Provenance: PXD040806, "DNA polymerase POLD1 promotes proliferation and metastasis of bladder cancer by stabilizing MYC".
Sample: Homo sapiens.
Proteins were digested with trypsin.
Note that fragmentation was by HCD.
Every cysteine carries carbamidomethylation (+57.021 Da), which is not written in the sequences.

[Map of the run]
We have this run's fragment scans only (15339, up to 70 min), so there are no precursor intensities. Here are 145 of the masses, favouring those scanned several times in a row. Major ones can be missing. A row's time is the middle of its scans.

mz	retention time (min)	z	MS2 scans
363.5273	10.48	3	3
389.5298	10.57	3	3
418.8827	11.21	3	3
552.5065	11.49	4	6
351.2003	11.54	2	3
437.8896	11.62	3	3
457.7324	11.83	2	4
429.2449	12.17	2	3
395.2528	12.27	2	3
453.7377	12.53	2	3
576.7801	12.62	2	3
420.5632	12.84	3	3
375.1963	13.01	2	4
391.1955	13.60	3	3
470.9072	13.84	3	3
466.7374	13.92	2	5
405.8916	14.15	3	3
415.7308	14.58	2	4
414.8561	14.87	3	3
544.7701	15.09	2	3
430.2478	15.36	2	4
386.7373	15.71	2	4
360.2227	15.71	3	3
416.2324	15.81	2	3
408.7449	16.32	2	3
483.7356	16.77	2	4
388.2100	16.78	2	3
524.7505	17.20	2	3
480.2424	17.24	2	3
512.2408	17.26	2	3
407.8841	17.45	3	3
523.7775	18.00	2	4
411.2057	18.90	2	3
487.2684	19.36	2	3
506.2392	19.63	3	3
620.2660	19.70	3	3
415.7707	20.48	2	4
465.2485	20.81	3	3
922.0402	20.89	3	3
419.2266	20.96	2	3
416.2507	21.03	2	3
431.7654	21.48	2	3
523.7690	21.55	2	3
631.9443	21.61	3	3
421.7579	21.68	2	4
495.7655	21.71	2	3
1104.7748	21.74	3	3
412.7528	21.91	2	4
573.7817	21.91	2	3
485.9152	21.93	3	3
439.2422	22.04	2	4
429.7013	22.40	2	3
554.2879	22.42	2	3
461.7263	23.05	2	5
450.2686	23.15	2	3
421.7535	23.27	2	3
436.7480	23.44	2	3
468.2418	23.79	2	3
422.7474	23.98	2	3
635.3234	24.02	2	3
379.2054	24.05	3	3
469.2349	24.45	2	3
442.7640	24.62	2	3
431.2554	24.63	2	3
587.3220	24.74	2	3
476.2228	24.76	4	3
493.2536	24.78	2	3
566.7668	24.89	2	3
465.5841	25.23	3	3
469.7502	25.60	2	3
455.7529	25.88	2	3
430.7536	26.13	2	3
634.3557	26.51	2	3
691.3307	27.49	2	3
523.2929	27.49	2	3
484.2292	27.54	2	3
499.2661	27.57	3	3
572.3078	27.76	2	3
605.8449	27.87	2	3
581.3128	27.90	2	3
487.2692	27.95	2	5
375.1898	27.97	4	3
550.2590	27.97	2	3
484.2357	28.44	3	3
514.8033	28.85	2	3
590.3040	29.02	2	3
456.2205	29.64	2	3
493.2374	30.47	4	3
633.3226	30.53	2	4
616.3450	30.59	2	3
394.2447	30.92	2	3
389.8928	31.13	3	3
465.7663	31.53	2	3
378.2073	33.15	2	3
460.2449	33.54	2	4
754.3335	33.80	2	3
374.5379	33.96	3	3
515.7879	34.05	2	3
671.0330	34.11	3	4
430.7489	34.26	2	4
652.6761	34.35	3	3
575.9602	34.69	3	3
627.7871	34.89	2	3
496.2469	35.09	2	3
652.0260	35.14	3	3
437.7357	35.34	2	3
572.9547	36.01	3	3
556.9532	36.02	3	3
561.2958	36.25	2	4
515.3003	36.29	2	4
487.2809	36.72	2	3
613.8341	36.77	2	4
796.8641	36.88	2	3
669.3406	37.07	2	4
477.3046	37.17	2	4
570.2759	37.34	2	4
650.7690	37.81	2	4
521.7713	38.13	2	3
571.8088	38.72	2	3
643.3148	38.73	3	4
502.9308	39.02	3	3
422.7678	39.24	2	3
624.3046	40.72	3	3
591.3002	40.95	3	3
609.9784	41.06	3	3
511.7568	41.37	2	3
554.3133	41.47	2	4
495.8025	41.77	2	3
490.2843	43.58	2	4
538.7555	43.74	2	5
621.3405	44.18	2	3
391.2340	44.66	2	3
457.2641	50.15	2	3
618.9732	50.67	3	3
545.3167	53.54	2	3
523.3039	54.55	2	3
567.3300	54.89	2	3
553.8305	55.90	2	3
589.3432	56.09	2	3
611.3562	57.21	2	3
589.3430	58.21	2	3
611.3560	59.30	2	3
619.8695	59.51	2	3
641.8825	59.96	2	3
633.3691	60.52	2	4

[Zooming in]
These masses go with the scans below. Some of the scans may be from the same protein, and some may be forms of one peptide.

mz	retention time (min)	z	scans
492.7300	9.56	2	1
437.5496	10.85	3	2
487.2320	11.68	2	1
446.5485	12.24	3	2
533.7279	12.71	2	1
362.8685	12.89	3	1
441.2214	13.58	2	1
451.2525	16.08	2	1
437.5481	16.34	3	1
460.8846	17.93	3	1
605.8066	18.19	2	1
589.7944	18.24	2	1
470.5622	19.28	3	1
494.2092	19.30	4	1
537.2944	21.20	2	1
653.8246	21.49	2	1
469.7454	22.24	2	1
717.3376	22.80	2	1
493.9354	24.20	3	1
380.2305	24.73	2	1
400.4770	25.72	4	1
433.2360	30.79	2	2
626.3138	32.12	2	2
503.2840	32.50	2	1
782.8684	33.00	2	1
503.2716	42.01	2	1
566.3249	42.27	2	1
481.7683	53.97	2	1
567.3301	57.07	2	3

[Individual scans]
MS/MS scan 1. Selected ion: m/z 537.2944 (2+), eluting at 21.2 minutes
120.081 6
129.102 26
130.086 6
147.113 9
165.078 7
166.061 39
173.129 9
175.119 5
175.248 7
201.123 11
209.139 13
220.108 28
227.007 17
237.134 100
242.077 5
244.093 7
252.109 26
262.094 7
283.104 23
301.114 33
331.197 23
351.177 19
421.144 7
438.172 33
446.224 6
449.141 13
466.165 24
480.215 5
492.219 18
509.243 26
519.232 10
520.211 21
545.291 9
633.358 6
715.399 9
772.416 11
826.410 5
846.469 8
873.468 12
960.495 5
Interpretation: LSTGGIVDPSK - confident, 99%
From: Plectin (PLEC, Q15149)
Assignments:
129.10	y1-H2O
130.09	y1-NH3
147.11	y1
173.13	a2
201.12	b2
331.20	y3
446.22	y4
545.29	y5
715.40	y7
772.42	y8
873.47	y9
960.50	y10

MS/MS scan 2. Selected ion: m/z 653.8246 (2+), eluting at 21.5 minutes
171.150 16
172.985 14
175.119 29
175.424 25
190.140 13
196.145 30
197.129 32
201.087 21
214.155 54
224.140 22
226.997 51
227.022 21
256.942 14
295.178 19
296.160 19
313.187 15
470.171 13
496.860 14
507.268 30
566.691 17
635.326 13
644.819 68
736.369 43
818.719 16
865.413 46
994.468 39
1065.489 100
Interpretation: QLAEETQGFQR - confident, 99%
From: Plectin (PLEC, Q15149)
Assignments:
175.12	y1
201.09	internal AE
214.16	a2
224.14	b2-H2O
295.18	b3-H2O
296.16	b3-NH3
313.19	b3
507.27	y4
635.33	y5
644.82	precursor-H2O++
736.37	y6
865.41	y7
994.47	y8
1065.49	y9

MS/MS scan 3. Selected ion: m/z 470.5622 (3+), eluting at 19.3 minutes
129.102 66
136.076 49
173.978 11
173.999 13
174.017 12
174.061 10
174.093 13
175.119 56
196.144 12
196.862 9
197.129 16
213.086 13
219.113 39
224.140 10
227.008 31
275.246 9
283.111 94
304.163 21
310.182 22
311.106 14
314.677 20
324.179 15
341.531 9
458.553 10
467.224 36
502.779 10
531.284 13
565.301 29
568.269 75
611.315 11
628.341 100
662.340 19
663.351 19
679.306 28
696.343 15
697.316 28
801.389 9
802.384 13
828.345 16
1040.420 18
Interpretation: QIKPDMETYER - confident, 99%
From: Pre-mRNA-splicing factor SYF2 (SYF2, O95926)
Assignments:
136.08	Y immonium
175.12	y1
224.14	b2-H2O
304.16	y2
467.22	y3
565.30	b5-NH3
568.27	y4
679.31	y5-H2O
696.34	b6-NH3
697.32	y5
828.35	y6
1040.42	y8

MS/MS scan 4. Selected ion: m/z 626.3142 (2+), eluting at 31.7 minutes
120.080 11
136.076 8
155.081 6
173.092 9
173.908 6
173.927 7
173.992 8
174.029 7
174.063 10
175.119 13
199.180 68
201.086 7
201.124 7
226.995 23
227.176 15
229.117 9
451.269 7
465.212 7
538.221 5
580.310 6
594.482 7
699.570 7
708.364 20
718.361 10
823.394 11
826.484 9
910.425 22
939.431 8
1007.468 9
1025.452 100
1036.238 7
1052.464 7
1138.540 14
Interpretation: LLDSDQELYR - confident, 99%
From: Beta-adrenergic receptor kinase 1 (GRK2, P25098)
Assignments:
136.08	Y immonium
175.12	y1
199.18	a2
201.12	internal LD-CO
227.18	b2
229.12	internal LD
451.27	y3
580.31	y4
708.36	y5
823.39	y6
910.43	y7
1025.45	y8
1138.54	y9

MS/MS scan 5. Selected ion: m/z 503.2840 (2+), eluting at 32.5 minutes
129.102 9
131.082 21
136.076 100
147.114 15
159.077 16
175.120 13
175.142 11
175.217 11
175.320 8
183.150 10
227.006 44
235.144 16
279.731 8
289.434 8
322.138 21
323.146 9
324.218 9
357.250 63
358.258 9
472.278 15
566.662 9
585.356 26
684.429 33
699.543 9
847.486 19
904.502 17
Interpretation: TGYVIDPIK - confident, 99%
From: Plectin (PLEC, Q15149)
Assignments:
129.10	y1-H2O
131.08	a2
136.08	Y immonium
147.11	y1
159.08	b2
322.14	b3
357.25	y3
472.28	y4
585.36	y5
684.43	y6
847.49	y7
904.50	y8

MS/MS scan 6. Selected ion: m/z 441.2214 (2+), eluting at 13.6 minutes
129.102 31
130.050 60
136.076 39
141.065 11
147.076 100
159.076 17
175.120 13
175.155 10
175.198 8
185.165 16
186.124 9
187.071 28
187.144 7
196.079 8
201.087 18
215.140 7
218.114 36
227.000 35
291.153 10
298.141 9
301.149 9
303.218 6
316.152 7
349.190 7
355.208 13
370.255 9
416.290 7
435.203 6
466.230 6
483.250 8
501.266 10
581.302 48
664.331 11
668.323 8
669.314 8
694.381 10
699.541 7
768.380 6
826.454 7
Interpretation: GKDSLYAQ - fairly confident, 95%
From: Ribosomal protein eL42-like (RPL36AL, Q969Q0) (or a close relative)
Assignments:
130.05	y1-NH3
136.08	Y immonium
147.08	y1
186.12	b2
201.09	y2-NH3
218.11	y2
298.14	internal DSL-H2O
301.15	b3
316.15	internal DSL
483.25	b5-H2O
501.27	b5
581.30	y5
664.33	b6

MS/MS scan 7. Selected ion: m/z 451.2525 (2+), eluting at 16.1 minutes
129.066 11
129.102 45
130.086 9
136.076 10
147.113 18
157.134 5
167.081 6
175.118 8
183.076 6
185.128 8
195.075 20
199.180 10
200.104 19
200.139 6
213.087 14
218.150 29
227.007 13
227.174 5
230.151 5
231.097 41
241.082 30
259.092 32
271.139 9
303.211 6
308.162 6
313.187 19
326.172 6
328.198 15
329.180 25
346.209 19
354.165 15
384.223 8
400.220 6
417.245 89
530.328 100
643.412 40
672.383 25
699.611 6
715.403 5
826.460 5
Interpretation: EEILAQAK - confident, 98%
From: Myosin-9 (MYH9, P35579)
Assignments:
129.10	y1-H2O
130.09	y1-NH3
147.11	y1
157.13	internal LA-CO
185.13	internal LA
199.18	internal IL-CO
200.10	internal AQ
200.14	y2-H2O
218.15	y2
227.17	internal IL
231.10	a2
241.08	b2-H2O
259.09	b2
271.14	internal AQA
313.19	internal LAQ
328.20	y3-H2O
329.18	y3-NH3
346.21	y3
354.17	b3-H2O
384.22	internal LAQA
400.22	y4-NH3
417.25	y4
530.33	y5
643.41	y6

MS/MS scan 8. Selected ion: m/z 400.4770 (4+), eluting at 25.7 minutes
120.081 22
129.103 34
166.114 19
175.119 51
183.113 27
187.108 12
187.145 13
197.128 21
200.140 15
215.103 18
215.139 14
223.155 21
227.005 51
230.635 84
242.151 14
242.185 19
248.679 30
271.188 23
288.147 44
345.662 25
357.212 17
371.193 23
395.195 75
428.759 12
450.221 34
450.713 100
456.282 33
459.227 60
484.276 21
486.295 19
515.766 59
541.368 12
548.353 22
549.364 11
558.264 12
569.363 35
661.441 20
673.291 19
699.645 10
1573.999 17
Interpretation: LKDVLLQVDDERR - confident, 99%
From: Myosin-9 (MYH9, P35579)
Assignments:
166.11	y2++
175.12	y1
187.11	internal DV-CO
215.10	internal DV
230.64	y3++
242.15	internal LQ
242.19	b2
288.15	y4++
345.66	y5++
357.21	b3
395.20	y6++
450.22	y7-H2O++
450.71	y7-NH3++
456.28	b4
459.23	y7++
515.77	y8++
541.37	a5
558.26	y4-NH3
569.36	b5
673.29	y5-NH3

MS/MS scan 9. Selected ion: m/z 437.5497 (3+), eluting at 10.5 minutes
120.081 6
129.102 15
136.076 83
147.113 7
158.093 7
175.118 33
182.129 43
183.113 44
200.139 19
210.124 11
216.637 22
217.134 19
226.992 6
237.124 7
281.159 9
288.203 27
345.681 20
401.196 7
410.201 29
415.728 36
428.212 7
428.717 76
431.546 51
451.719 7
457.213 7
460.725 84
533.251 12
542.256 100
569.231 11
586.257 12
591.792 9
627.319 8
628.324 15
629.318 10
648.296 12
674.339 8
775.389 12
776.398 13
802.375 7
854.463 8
Interpretation: QVYTEEETRR - confident, 99%
From: Plectin (PLEC, Q15149)
Assignments:
136.08	Y immonium
158.09	y1-NH3
175.12	y1
200.14	a2
210.12	b2-H2O
216.64	y3++
281.16	y4++
345.68	y5++
401.20	y6-H2O++
410.20	y6++
431.55	precursor-H2O+++
451.72	y7-H2O++
460.73	y7++
533.25	y8-H2O++
542.26	y8++
591.79	y9++
802.38	y6-NH3

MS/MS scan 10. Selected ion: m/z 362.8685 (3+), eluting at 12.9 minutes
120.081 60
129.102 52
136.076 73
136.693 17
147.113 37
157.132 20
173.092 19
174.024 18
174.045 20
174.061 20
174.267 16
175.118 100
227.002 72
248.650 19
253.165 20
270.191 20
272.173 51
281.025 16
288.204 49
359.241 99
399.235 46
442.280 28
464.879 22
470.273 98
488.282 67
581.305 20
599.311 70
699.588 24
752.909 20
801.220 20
Interpretation: LREAEEALR - confident, 99%
From: Transcription initiation factor TFIID subunit 5 (TAF5, Q15542)
Assignments:
175.12	y1
253.17	b2-NH3
270.19	b2
288.20	y2
359.24	y3
399.24	b3
442.28	a4
470.27	b4
488.28	y4
581.31	b5-H2O
599.31	b5

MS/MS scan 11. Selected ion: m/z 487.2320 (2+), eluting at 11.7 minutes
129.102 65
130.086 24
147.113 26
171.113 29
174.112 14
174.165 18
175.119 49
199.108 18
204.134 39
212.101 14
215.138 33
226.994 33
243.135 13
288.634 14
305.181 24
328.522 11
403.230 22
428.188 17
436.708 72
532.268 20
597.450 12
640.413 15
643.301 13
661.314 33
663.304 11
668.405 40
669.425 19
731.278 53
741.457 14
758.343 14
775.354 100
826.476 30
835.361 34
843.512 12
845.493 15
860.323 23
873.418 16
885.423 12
Interpretation: TPNEEIDR - fairly confident, 95%
From: Dedicator of cytokinesis protein 7 (DOCK7, Q96N67)
Assignments:
171.11	a2
175.12	y1
199.11	b2
403.23	y3
428.19	y7-NH3++
436.71	y7++
532.27	y4
643.30	y5-H2O
661.31	y5
758.34	y6-NH3
775.35	y6

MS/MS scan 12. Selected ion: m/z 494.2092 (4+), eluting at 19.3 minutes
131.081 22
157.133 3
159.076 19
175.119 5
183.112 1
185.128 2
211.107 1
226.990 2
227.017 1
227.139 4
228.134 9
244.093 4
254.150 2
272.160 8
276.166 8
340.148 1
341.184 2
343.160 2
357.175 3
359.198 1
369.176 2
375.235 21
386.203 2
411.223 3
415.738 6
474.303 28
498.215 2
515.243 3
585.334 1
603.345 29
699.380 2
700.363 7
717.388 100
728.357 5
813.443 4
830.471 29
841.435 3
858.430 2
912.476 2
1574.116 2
Interpretation: FFDEESEEEDNEVVTR - fairly confident, 90%
From: Outer dynein arm-docking complex subunit 3 (ODAD3, A5D8V7)
Assignments:
175.12	y1
244.09	internal NE
276.17	y2
343.16	internal NEV
359.20	y6++
375.24	y3
474.30	y4
585.33	y5-H2O
603.35	y5
699.38	y6-H2O
700.36	y6-NH3
717.39	y6

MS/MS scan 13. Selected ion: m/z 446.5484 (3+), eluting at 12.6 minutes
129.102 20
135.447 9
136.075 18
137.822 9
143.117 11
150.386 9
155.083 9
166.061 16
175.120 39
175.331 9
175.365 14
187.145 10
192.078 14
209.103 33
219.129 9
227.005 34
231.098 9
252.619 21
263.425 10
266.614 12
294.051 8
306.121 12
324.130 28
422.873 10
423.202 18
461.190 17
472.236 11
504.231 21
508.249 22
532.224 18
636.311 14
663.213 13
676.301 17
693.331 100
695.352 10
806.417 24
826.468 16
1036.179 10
Interpretation: AHADHIGQGFER - confident, 99%
From: Lysine-specific demethylase RSBN1L (RSBN1L, Q6PCB5)
Assignments:
175.12	y1
209.10	b2
266.61	b5++
324.13	internal HAD
422.87	y11+++
461.19	internal HADH
472.24	y8++
504.23	a5
508.25	y4
532.22	b5
636.31	y5
676.30	y6-NH3
693.33	y6
806.42	y7

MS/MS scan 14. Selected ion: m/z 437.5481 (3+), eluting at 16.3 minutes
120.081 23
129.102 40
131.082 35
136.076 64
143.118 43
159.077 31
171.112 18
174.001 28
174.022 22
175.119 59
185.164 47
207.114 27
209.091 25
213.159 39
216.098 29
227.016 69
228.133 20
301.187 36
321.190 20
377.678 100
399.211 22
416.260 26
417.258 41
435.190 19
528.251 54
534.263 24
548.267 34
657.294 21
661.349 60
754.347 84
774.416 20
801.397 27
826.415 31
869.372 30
Interpretation: TGGIIDPEESHR - confident, 99%
From: Plectin (PLEC, Q15149)
Assignments:
131.08	a2
143.12	internal GI-CO
159.08	b2
171.11	internal GI
175.12	y1
216.10	b3
228.13	internal GGI
377.68	y6++
399.21	y3
435.19	y7++
528.25	y4
657.29	y5
754.35	y6
869.37	y7

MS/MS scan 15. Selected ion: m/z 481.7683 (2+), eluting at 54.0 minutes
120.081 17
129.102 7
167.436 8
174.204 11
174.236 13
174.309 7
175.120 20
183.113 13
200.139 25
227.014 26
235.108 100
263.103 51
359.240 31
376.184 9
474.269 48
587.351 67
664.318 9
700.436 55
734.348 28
Interpretation: DFLLDIAR - confident, 99%
From: Transcription initiation factor TFIID subunit 9B (TAF9B, Q9HBM6) (or a close relative)
Assignments:
120.08	F immonium
175.12	y1
235.11	a2
263.10	b2
359.24	y3
376.18	b3
474.27	y4
587.35	y5
700.44	y6

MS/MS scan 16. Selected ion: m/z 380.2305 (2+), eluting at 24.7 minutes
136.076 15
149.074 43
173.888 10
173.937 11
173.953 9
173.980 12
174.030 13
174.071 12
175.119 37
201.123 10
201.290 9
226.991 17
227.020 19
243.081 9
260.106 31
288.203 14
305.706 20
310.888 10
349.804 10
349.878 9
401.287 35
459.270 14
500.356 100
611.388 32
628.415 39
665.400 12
Interpretation: MGALVIR - fairly confident, 95%
From: NADH dehydrogenase [ubiquinone] 1 alpha subcomplex assembly factor 4 (NDUFAF4, Q9P032)
Assignments:
175.12	y1
260.11	b3
288.20	y2
500.36	y4
611.39	y6-NH3
628.42	y6

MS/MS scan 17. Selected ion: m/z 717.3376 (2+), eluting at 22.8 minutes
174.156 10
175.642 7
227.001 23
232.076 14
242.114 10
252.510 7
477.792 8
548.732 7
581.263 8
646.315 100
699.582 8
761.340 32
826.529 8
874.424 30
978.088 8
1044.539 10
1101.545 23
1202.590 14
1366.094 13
Interpretation: ACTGGIIDPSTGER - fairly confident, 90%
From: Plectin (PLEC, Q15149)
Assignments:
232.08	b2
646.32	y6
761.34	y7
874.42	y8
1044.54	y10
1101.55	y11
1202.59	y12

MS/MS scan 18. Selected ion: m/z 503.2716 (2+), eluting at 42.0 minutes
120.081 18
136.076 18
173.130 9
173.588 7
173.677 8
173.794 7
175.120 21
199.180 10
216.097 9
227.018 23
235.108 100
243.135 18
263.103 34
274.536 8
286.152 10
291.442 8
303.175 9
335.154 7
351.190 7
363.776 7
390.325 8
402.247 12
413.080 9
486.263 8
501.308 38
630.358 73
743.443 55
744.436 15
Interpretation: DFLEVVQR - confident, 99%
From: Lysine-specific demethylase RSBN1L (RSBN1L, Q6PCB5)
Assignments:
120.08	F immonium
175.12	y1
235.11	a2
243.14	internal LE
263.10	b2
286.15	y2-NH3
303.18	y2
402.25	y3
630.36	y5
743.44	y6

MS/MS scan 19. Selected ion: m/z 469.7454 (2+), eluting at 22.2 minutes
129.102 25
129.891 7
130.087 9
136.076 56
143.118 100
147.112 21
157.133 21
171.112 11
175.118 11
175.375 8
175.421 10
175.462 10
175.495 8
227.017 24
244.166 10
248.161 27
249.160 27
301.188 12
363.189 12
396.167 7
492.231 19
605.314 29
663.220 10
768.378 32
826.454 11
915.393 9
Interpretation: GIYLEDTK - confident, 99%
From: Plectin (PLEC, Q15149)
Assignments:
129.10	y1-H2O
130.09	y1-NH3
136.08	Y immonium
143.12	a2
147.11	y1
171.11	b2
248.16	y2
363.19	y3
492.23	y4
605.31	y5
768.38	y6

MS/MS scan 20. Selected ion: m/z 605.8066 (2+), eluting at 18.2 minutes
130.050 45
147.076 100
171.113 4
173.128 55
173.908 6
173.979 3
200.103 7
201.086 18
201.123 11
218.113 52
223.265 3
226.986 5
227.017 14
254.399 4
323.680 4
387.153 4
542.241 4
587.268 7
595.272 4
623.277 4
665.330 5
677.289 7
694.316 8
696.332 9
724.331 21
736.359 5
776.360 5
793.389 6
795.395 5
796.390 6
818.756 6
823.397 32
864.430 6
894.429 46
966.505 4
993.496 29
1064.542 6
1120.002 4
Interpretation: SLQEEHVAVAQ - confident, 99%
From: Plectin (PLEC, Q15149)
Assignments:
130.05	y1-NH3
147.08	y1
171.11	internal VA
173.13	a2
200.10	y2-H2O
201.09	y2-NH3
201.12	b2
218.11	y2
387.15	internal QEE
587.27	b5
696.33	a6
724.33	b6
736.36	y7-NH3
795.40	a7
823.40	b7
864.43	y8-H2O
894.43	b8
993.50	b9
1064.54	b10

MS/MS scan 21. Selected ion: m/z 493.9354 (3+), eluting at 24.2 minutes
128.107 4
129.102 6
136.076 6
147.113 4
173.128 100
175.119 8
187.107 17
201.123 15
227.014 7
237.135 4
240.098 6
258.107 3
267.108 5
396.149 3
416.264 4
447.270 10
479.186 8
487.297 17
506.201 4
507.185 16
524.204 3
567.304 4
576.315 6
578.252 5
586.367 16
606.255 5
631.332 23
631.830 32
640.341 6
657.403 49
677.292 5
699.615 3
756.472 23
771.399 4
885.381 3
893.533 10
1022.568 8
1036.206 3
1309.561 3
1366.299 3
Compared with scan 20, the neutral mass is about 269.19 Da heavier. Shared peaks include that scan's b2. Moved by the same mass: scan 20's y1 to 416.26 (y3 here), y2 to 487.30 (y4 here).
Interpretation: SLQEEHVAVAQLR - confident, 99%
From: Plectin (PLEC, Q15149)
Assignments:
173.13	a2
175.12	y1
201.12	b2
237.14	internal HV
240.10	internal QE-H2O
258.11	internal QE
267.11	internal EH
396.15	internal EEH
416.26	y3
447.27	y8++
487.30	y4
567.30	y10-H2O++
576.32	y10++
586.37	y5
631.33	y11-H2O++
631.83	y11-NH3++
640.34	y11++
657.40	y6
756.47	y7
893.53	y8
1022.57	y9

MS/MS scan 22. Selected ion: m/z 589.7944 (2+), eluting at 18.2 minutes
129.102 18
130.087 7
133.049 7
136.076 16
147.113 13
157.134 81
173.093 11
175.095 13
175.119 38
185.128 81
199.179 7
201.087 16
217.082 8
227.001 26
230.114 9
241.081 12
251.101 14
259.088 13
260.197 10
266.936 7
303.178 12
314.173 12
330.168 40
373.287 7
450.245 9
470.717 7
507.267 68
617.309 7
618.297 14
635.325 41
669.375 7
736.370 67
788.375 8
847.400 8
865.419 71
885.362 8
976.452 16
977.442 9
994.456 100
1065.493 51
Compared with scan 2, the neutral mass is about 128.06 Da lighter. The peaks in common include scan 2's y1, y4, y5, y6, y7, y8 and y9. Moved by the same mass: scan 2's b3 to 185.13 (b2 here).
Interpretation: LAEETQGFQR - confident, 99%
From: Plectin (PLEC, Q15149)
Assignments:
157.13	a2
173.09	internal AE-CO
175.12	y1
185.13	b2
201.09	internal AE
230.11	internal TQ
303.18	y2
314.17	b3
450.25	y3
507.27	y4
618.30	y5-NH3
635.33	y5
736.37	y6
847.40	y7-H2O
865.42	y7
976.45	y8-H2O
994.46	y8
1065.49	y9

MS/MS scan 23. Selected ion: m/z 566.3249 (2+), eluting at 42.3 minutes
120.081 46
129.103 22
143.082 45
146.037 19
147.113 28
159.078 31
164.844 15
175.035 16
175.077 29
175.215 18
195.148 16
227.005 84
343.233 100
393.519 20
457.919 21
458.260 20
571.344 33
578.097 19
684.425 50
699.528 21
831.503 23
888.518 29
Interpretation: AATGFLLDPVK - confident, 99%
From: Plectin (PLEC, Q15149)
Assignments:
120.08	F immonium
129.10	y1-H2O
143.08	b2
147.11	y1
159.08	internal TG
343.23	y3
458.26	y4
571.34	y5
684.43	y6
831.50	y7
888.52	y8

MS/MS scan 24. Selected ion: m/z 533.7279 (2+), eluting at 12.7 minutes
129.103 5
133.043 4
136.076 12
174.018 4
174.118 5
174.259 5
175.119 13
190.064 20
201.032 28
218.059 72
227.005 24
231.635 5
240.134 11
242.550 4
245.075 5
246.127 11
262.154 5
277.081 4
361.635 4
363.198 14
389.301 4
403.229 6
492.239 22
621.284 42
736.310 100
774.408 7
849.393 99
Interpretation: GCLDEETSR - confident, 99%
From: Plectin (PLEC, Q15149)
Assignments:
133.04	C(cam) immonium
175.12	y1
190.06	a2
218.06	b2
245.08	internal DE
262.15	y2
363.20	y3
492.24	y4
621.28	y5
736.31	y6
849.39	y7

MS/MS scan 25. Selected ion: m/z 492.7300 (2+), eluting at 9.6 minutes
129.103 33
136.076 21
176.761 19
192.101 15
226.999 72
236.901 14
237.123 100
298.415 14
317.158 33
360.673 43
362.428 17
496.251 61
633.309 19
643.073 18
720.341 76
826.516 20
Interpretation: TYSHGTYR - fairly confident, 90%
From: Lysine-specific demethylase RSBN1L (RSBN1L, Q6PCB5)
Assignments:
136.08	Y immonium
237.12	a2
317.16	y5++
360.67	y6++
496.25	y4
633.31	y5
720.34	y6

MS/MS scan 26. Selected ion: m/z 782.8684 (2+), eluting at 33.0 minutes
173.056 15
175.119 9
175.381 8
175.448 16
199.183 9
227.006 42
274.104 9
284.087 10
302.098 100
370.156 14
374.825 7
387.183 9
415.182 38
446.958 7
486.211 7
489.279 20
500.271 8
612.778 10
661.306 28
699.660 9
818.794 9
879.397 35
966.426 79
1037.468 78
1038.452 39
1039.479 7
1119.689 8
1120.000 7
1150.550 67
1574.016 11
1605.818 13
Interpretation: DGEILASGSMDNTVR - confident, 99%
From: Transcription initiation factor TFIID subunit 5 (TAF5, Q15542)
Assignments:
173.06	b2
175.12	y1
274.10	a3
284.09	b3-H2O
302.10	b3
415.18	b4
489.28	y4
879.40	y8
966.43	y9
1037.47	y10
1150.55	y11

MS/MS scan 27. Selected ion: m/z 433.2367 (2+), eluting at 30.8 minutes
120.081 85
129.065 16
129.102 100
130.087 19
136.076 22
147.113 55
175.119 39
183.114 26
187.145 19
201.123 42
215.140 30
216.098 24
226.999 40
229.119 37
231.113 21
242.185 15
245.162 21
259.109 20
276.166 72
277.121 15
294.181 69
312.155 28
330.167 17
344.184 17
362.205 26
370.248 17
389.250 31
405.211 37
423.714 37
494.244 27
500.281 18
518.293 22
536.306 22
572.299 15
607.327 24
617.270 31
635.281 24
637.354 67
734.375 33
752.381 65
Interpretation: LDTLEFK - confident, 98%
From: Lysine-specific demethylase RSBN1L (RSBN1L, Q6PCB5)
Assignments:
120.08	F immonium
129.10	y1-H2O
130.09	y1-NH3
147.11	y1
187.15	internal TL-CO
201.12	a2
215.14	internal TL
229.12	b2
259.11	internal EF-H2O
277.12	internal EF
294.18	y2
312.16	b3-H2O
330.17	b3
344.18	internal TLE
405.21	y3-H2O
518.29	y4-H2O
536.31	y4
572.30	b5
637.35	y5
734.38	y6-H2O
752.38	y6

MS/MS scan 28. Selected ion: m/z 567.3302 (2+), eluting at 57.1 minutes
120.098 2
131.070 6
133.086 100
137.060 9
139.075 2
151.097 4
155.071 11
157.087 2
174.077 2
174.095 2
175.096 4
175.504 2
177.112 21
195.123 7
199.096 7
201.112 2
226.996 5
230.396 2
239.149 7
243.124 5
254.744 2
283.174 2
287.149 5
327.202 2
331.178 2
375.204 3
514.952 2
Interpretation: unassigned

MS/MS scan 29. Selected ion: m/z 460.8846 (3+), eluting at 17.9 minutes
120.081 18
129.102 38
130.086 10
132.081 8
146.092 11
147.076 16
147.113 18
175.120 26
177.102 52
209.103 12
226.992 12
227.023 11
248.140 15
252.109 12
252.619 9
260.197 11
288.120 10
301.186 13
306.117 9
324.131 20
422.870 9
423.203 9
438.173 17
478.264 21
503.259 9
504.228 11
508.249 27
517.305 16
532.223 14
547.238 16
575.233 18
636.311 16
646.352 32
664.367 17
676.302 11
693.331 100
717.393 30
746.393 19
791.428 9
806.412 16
Relative to scan 13, this peptide measures about 43.01 Da heavier. Recurring here: scan 13's y1, y4, y5, y6, y7 and y11+++. Moved by the same mass, divided by the ion's charge: that scan's b2 to 252.11, b5 to 575.23, b5++ to 288.12.
Interpretation: (+43.01)-AHADHIGQGFER - fairly confident, 85%; alternatively anything else - doubtful, 15%
From: Lysine-specific demethylase RSBN1L (RSBN1L, Q6PCB5)
Assignments:
120.08	F immonium
175.12	y1
252.11	b2
288.12	b5++
324.13	internal HAD
422.87	y11+++
423.20	y11+++ iso1
438.17	b4
508.25	y4
547.24	a5
575.23	b5
636.31	y5
676.30	y6-NH3
693.33	y6
806.41	y7

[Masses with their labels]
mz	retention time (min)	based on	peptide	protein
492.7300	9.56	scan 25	TYSHGTYR	RSBN1L
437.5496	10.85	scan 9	QVYTEEETRR	PLEC
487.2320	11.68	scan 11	TPNEEIDR	DOCK7
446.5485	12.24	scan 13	AHADHIGQGFER	RSBN1L
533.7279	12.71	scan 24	GCLDEETSR	PLEC
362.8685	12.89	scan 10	LREAEEALR	TAF5
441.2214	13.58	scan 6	GKDSLYAQ	RPL36AL (or a close relative)
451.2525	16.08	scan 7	EEILAQAK	MYH9
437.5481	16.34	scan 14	TGGIIDPEESHR	PLEC
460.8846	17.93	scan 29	(+43.01)-AHADHIGQGFER	RSBN1L
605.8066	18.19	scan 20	SLQEEHVAVAQ	PLEC
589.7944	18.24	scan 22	LAEETQGFQR	PLEC
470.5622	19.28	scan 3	QIKPDMETYER	SYF2
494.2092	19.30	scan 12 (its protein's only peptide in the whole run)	FFDEESEEEDNEVVTR	ODAD3 (rests on one peptide)
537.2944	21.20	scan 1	LSTGGIVDPSK	PLEC
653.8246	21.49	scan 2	QLAEETQGFQR	PLEC
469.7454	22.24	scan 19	GIYLEDTK	PLEC
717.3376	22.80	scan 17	ACTGGIIDPSTGER	PLEC
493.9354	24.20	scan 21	SLQEEHVAVAQLR	PLEC
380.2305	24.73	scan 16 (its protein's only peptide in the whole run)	MGALVIR	NDUFAF4 (rests on one peptide)
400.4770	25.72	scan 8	LKDVLLQVDDERR	MYH9
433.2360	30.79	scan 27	LDTLEFK	RSBN1L
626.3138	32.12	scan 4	LLDSDQELYR	GRK2
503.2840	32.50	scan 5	TGYVIDPIK	PLEC
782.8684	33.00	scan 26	DGEILASGSMDNTVR	TAF5
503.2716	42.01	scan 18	DFLEVVQR	RSBN1L
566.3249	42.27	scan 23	AATGFLLDPVK	PLEC
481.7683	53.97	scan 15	DFLLDIAR	TAF9B (or a close relative)
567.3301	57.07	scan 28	probably an ethoxylated polymer, one of a series 44.026 Da apart in neutral mass	-

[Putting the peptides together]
- Scans 1, 2, 5, 9, 14, 17, 19, 20, 21, 22, 23 and 24: 12 peptides of Plectin (PLEC, Q15149). These scans cover residues 1732-1744, 2493-2503, 3275-3285, 3298-3306, 3496-3503, 3693-3702, 3865-3875, 4110-4118, 4186-4197 and 4453-4466 of its 4684 residues.
- Scans 7 and 8: 2 peptides of Myosin-9 (MYH9, P35579). These scans cover residues 1662-1669 and 1844-1856 of its 1960 residues.
- Scans 10 and 26: 2 peptides of Transcription initiation factor TFIID subunit 5 (TAF5, Q15542). These scans cover residues 109-117 and 722-736 of its 800 residues.
- Scans 13, 18, 25, 27 and 29: 4 peptides of Lysine-specific demethylase RSBN1L (RSBN1L, Q6PCB5). These scans cover residues 340-346, 452-459, 570-581 and 615-622 of its 846 residues.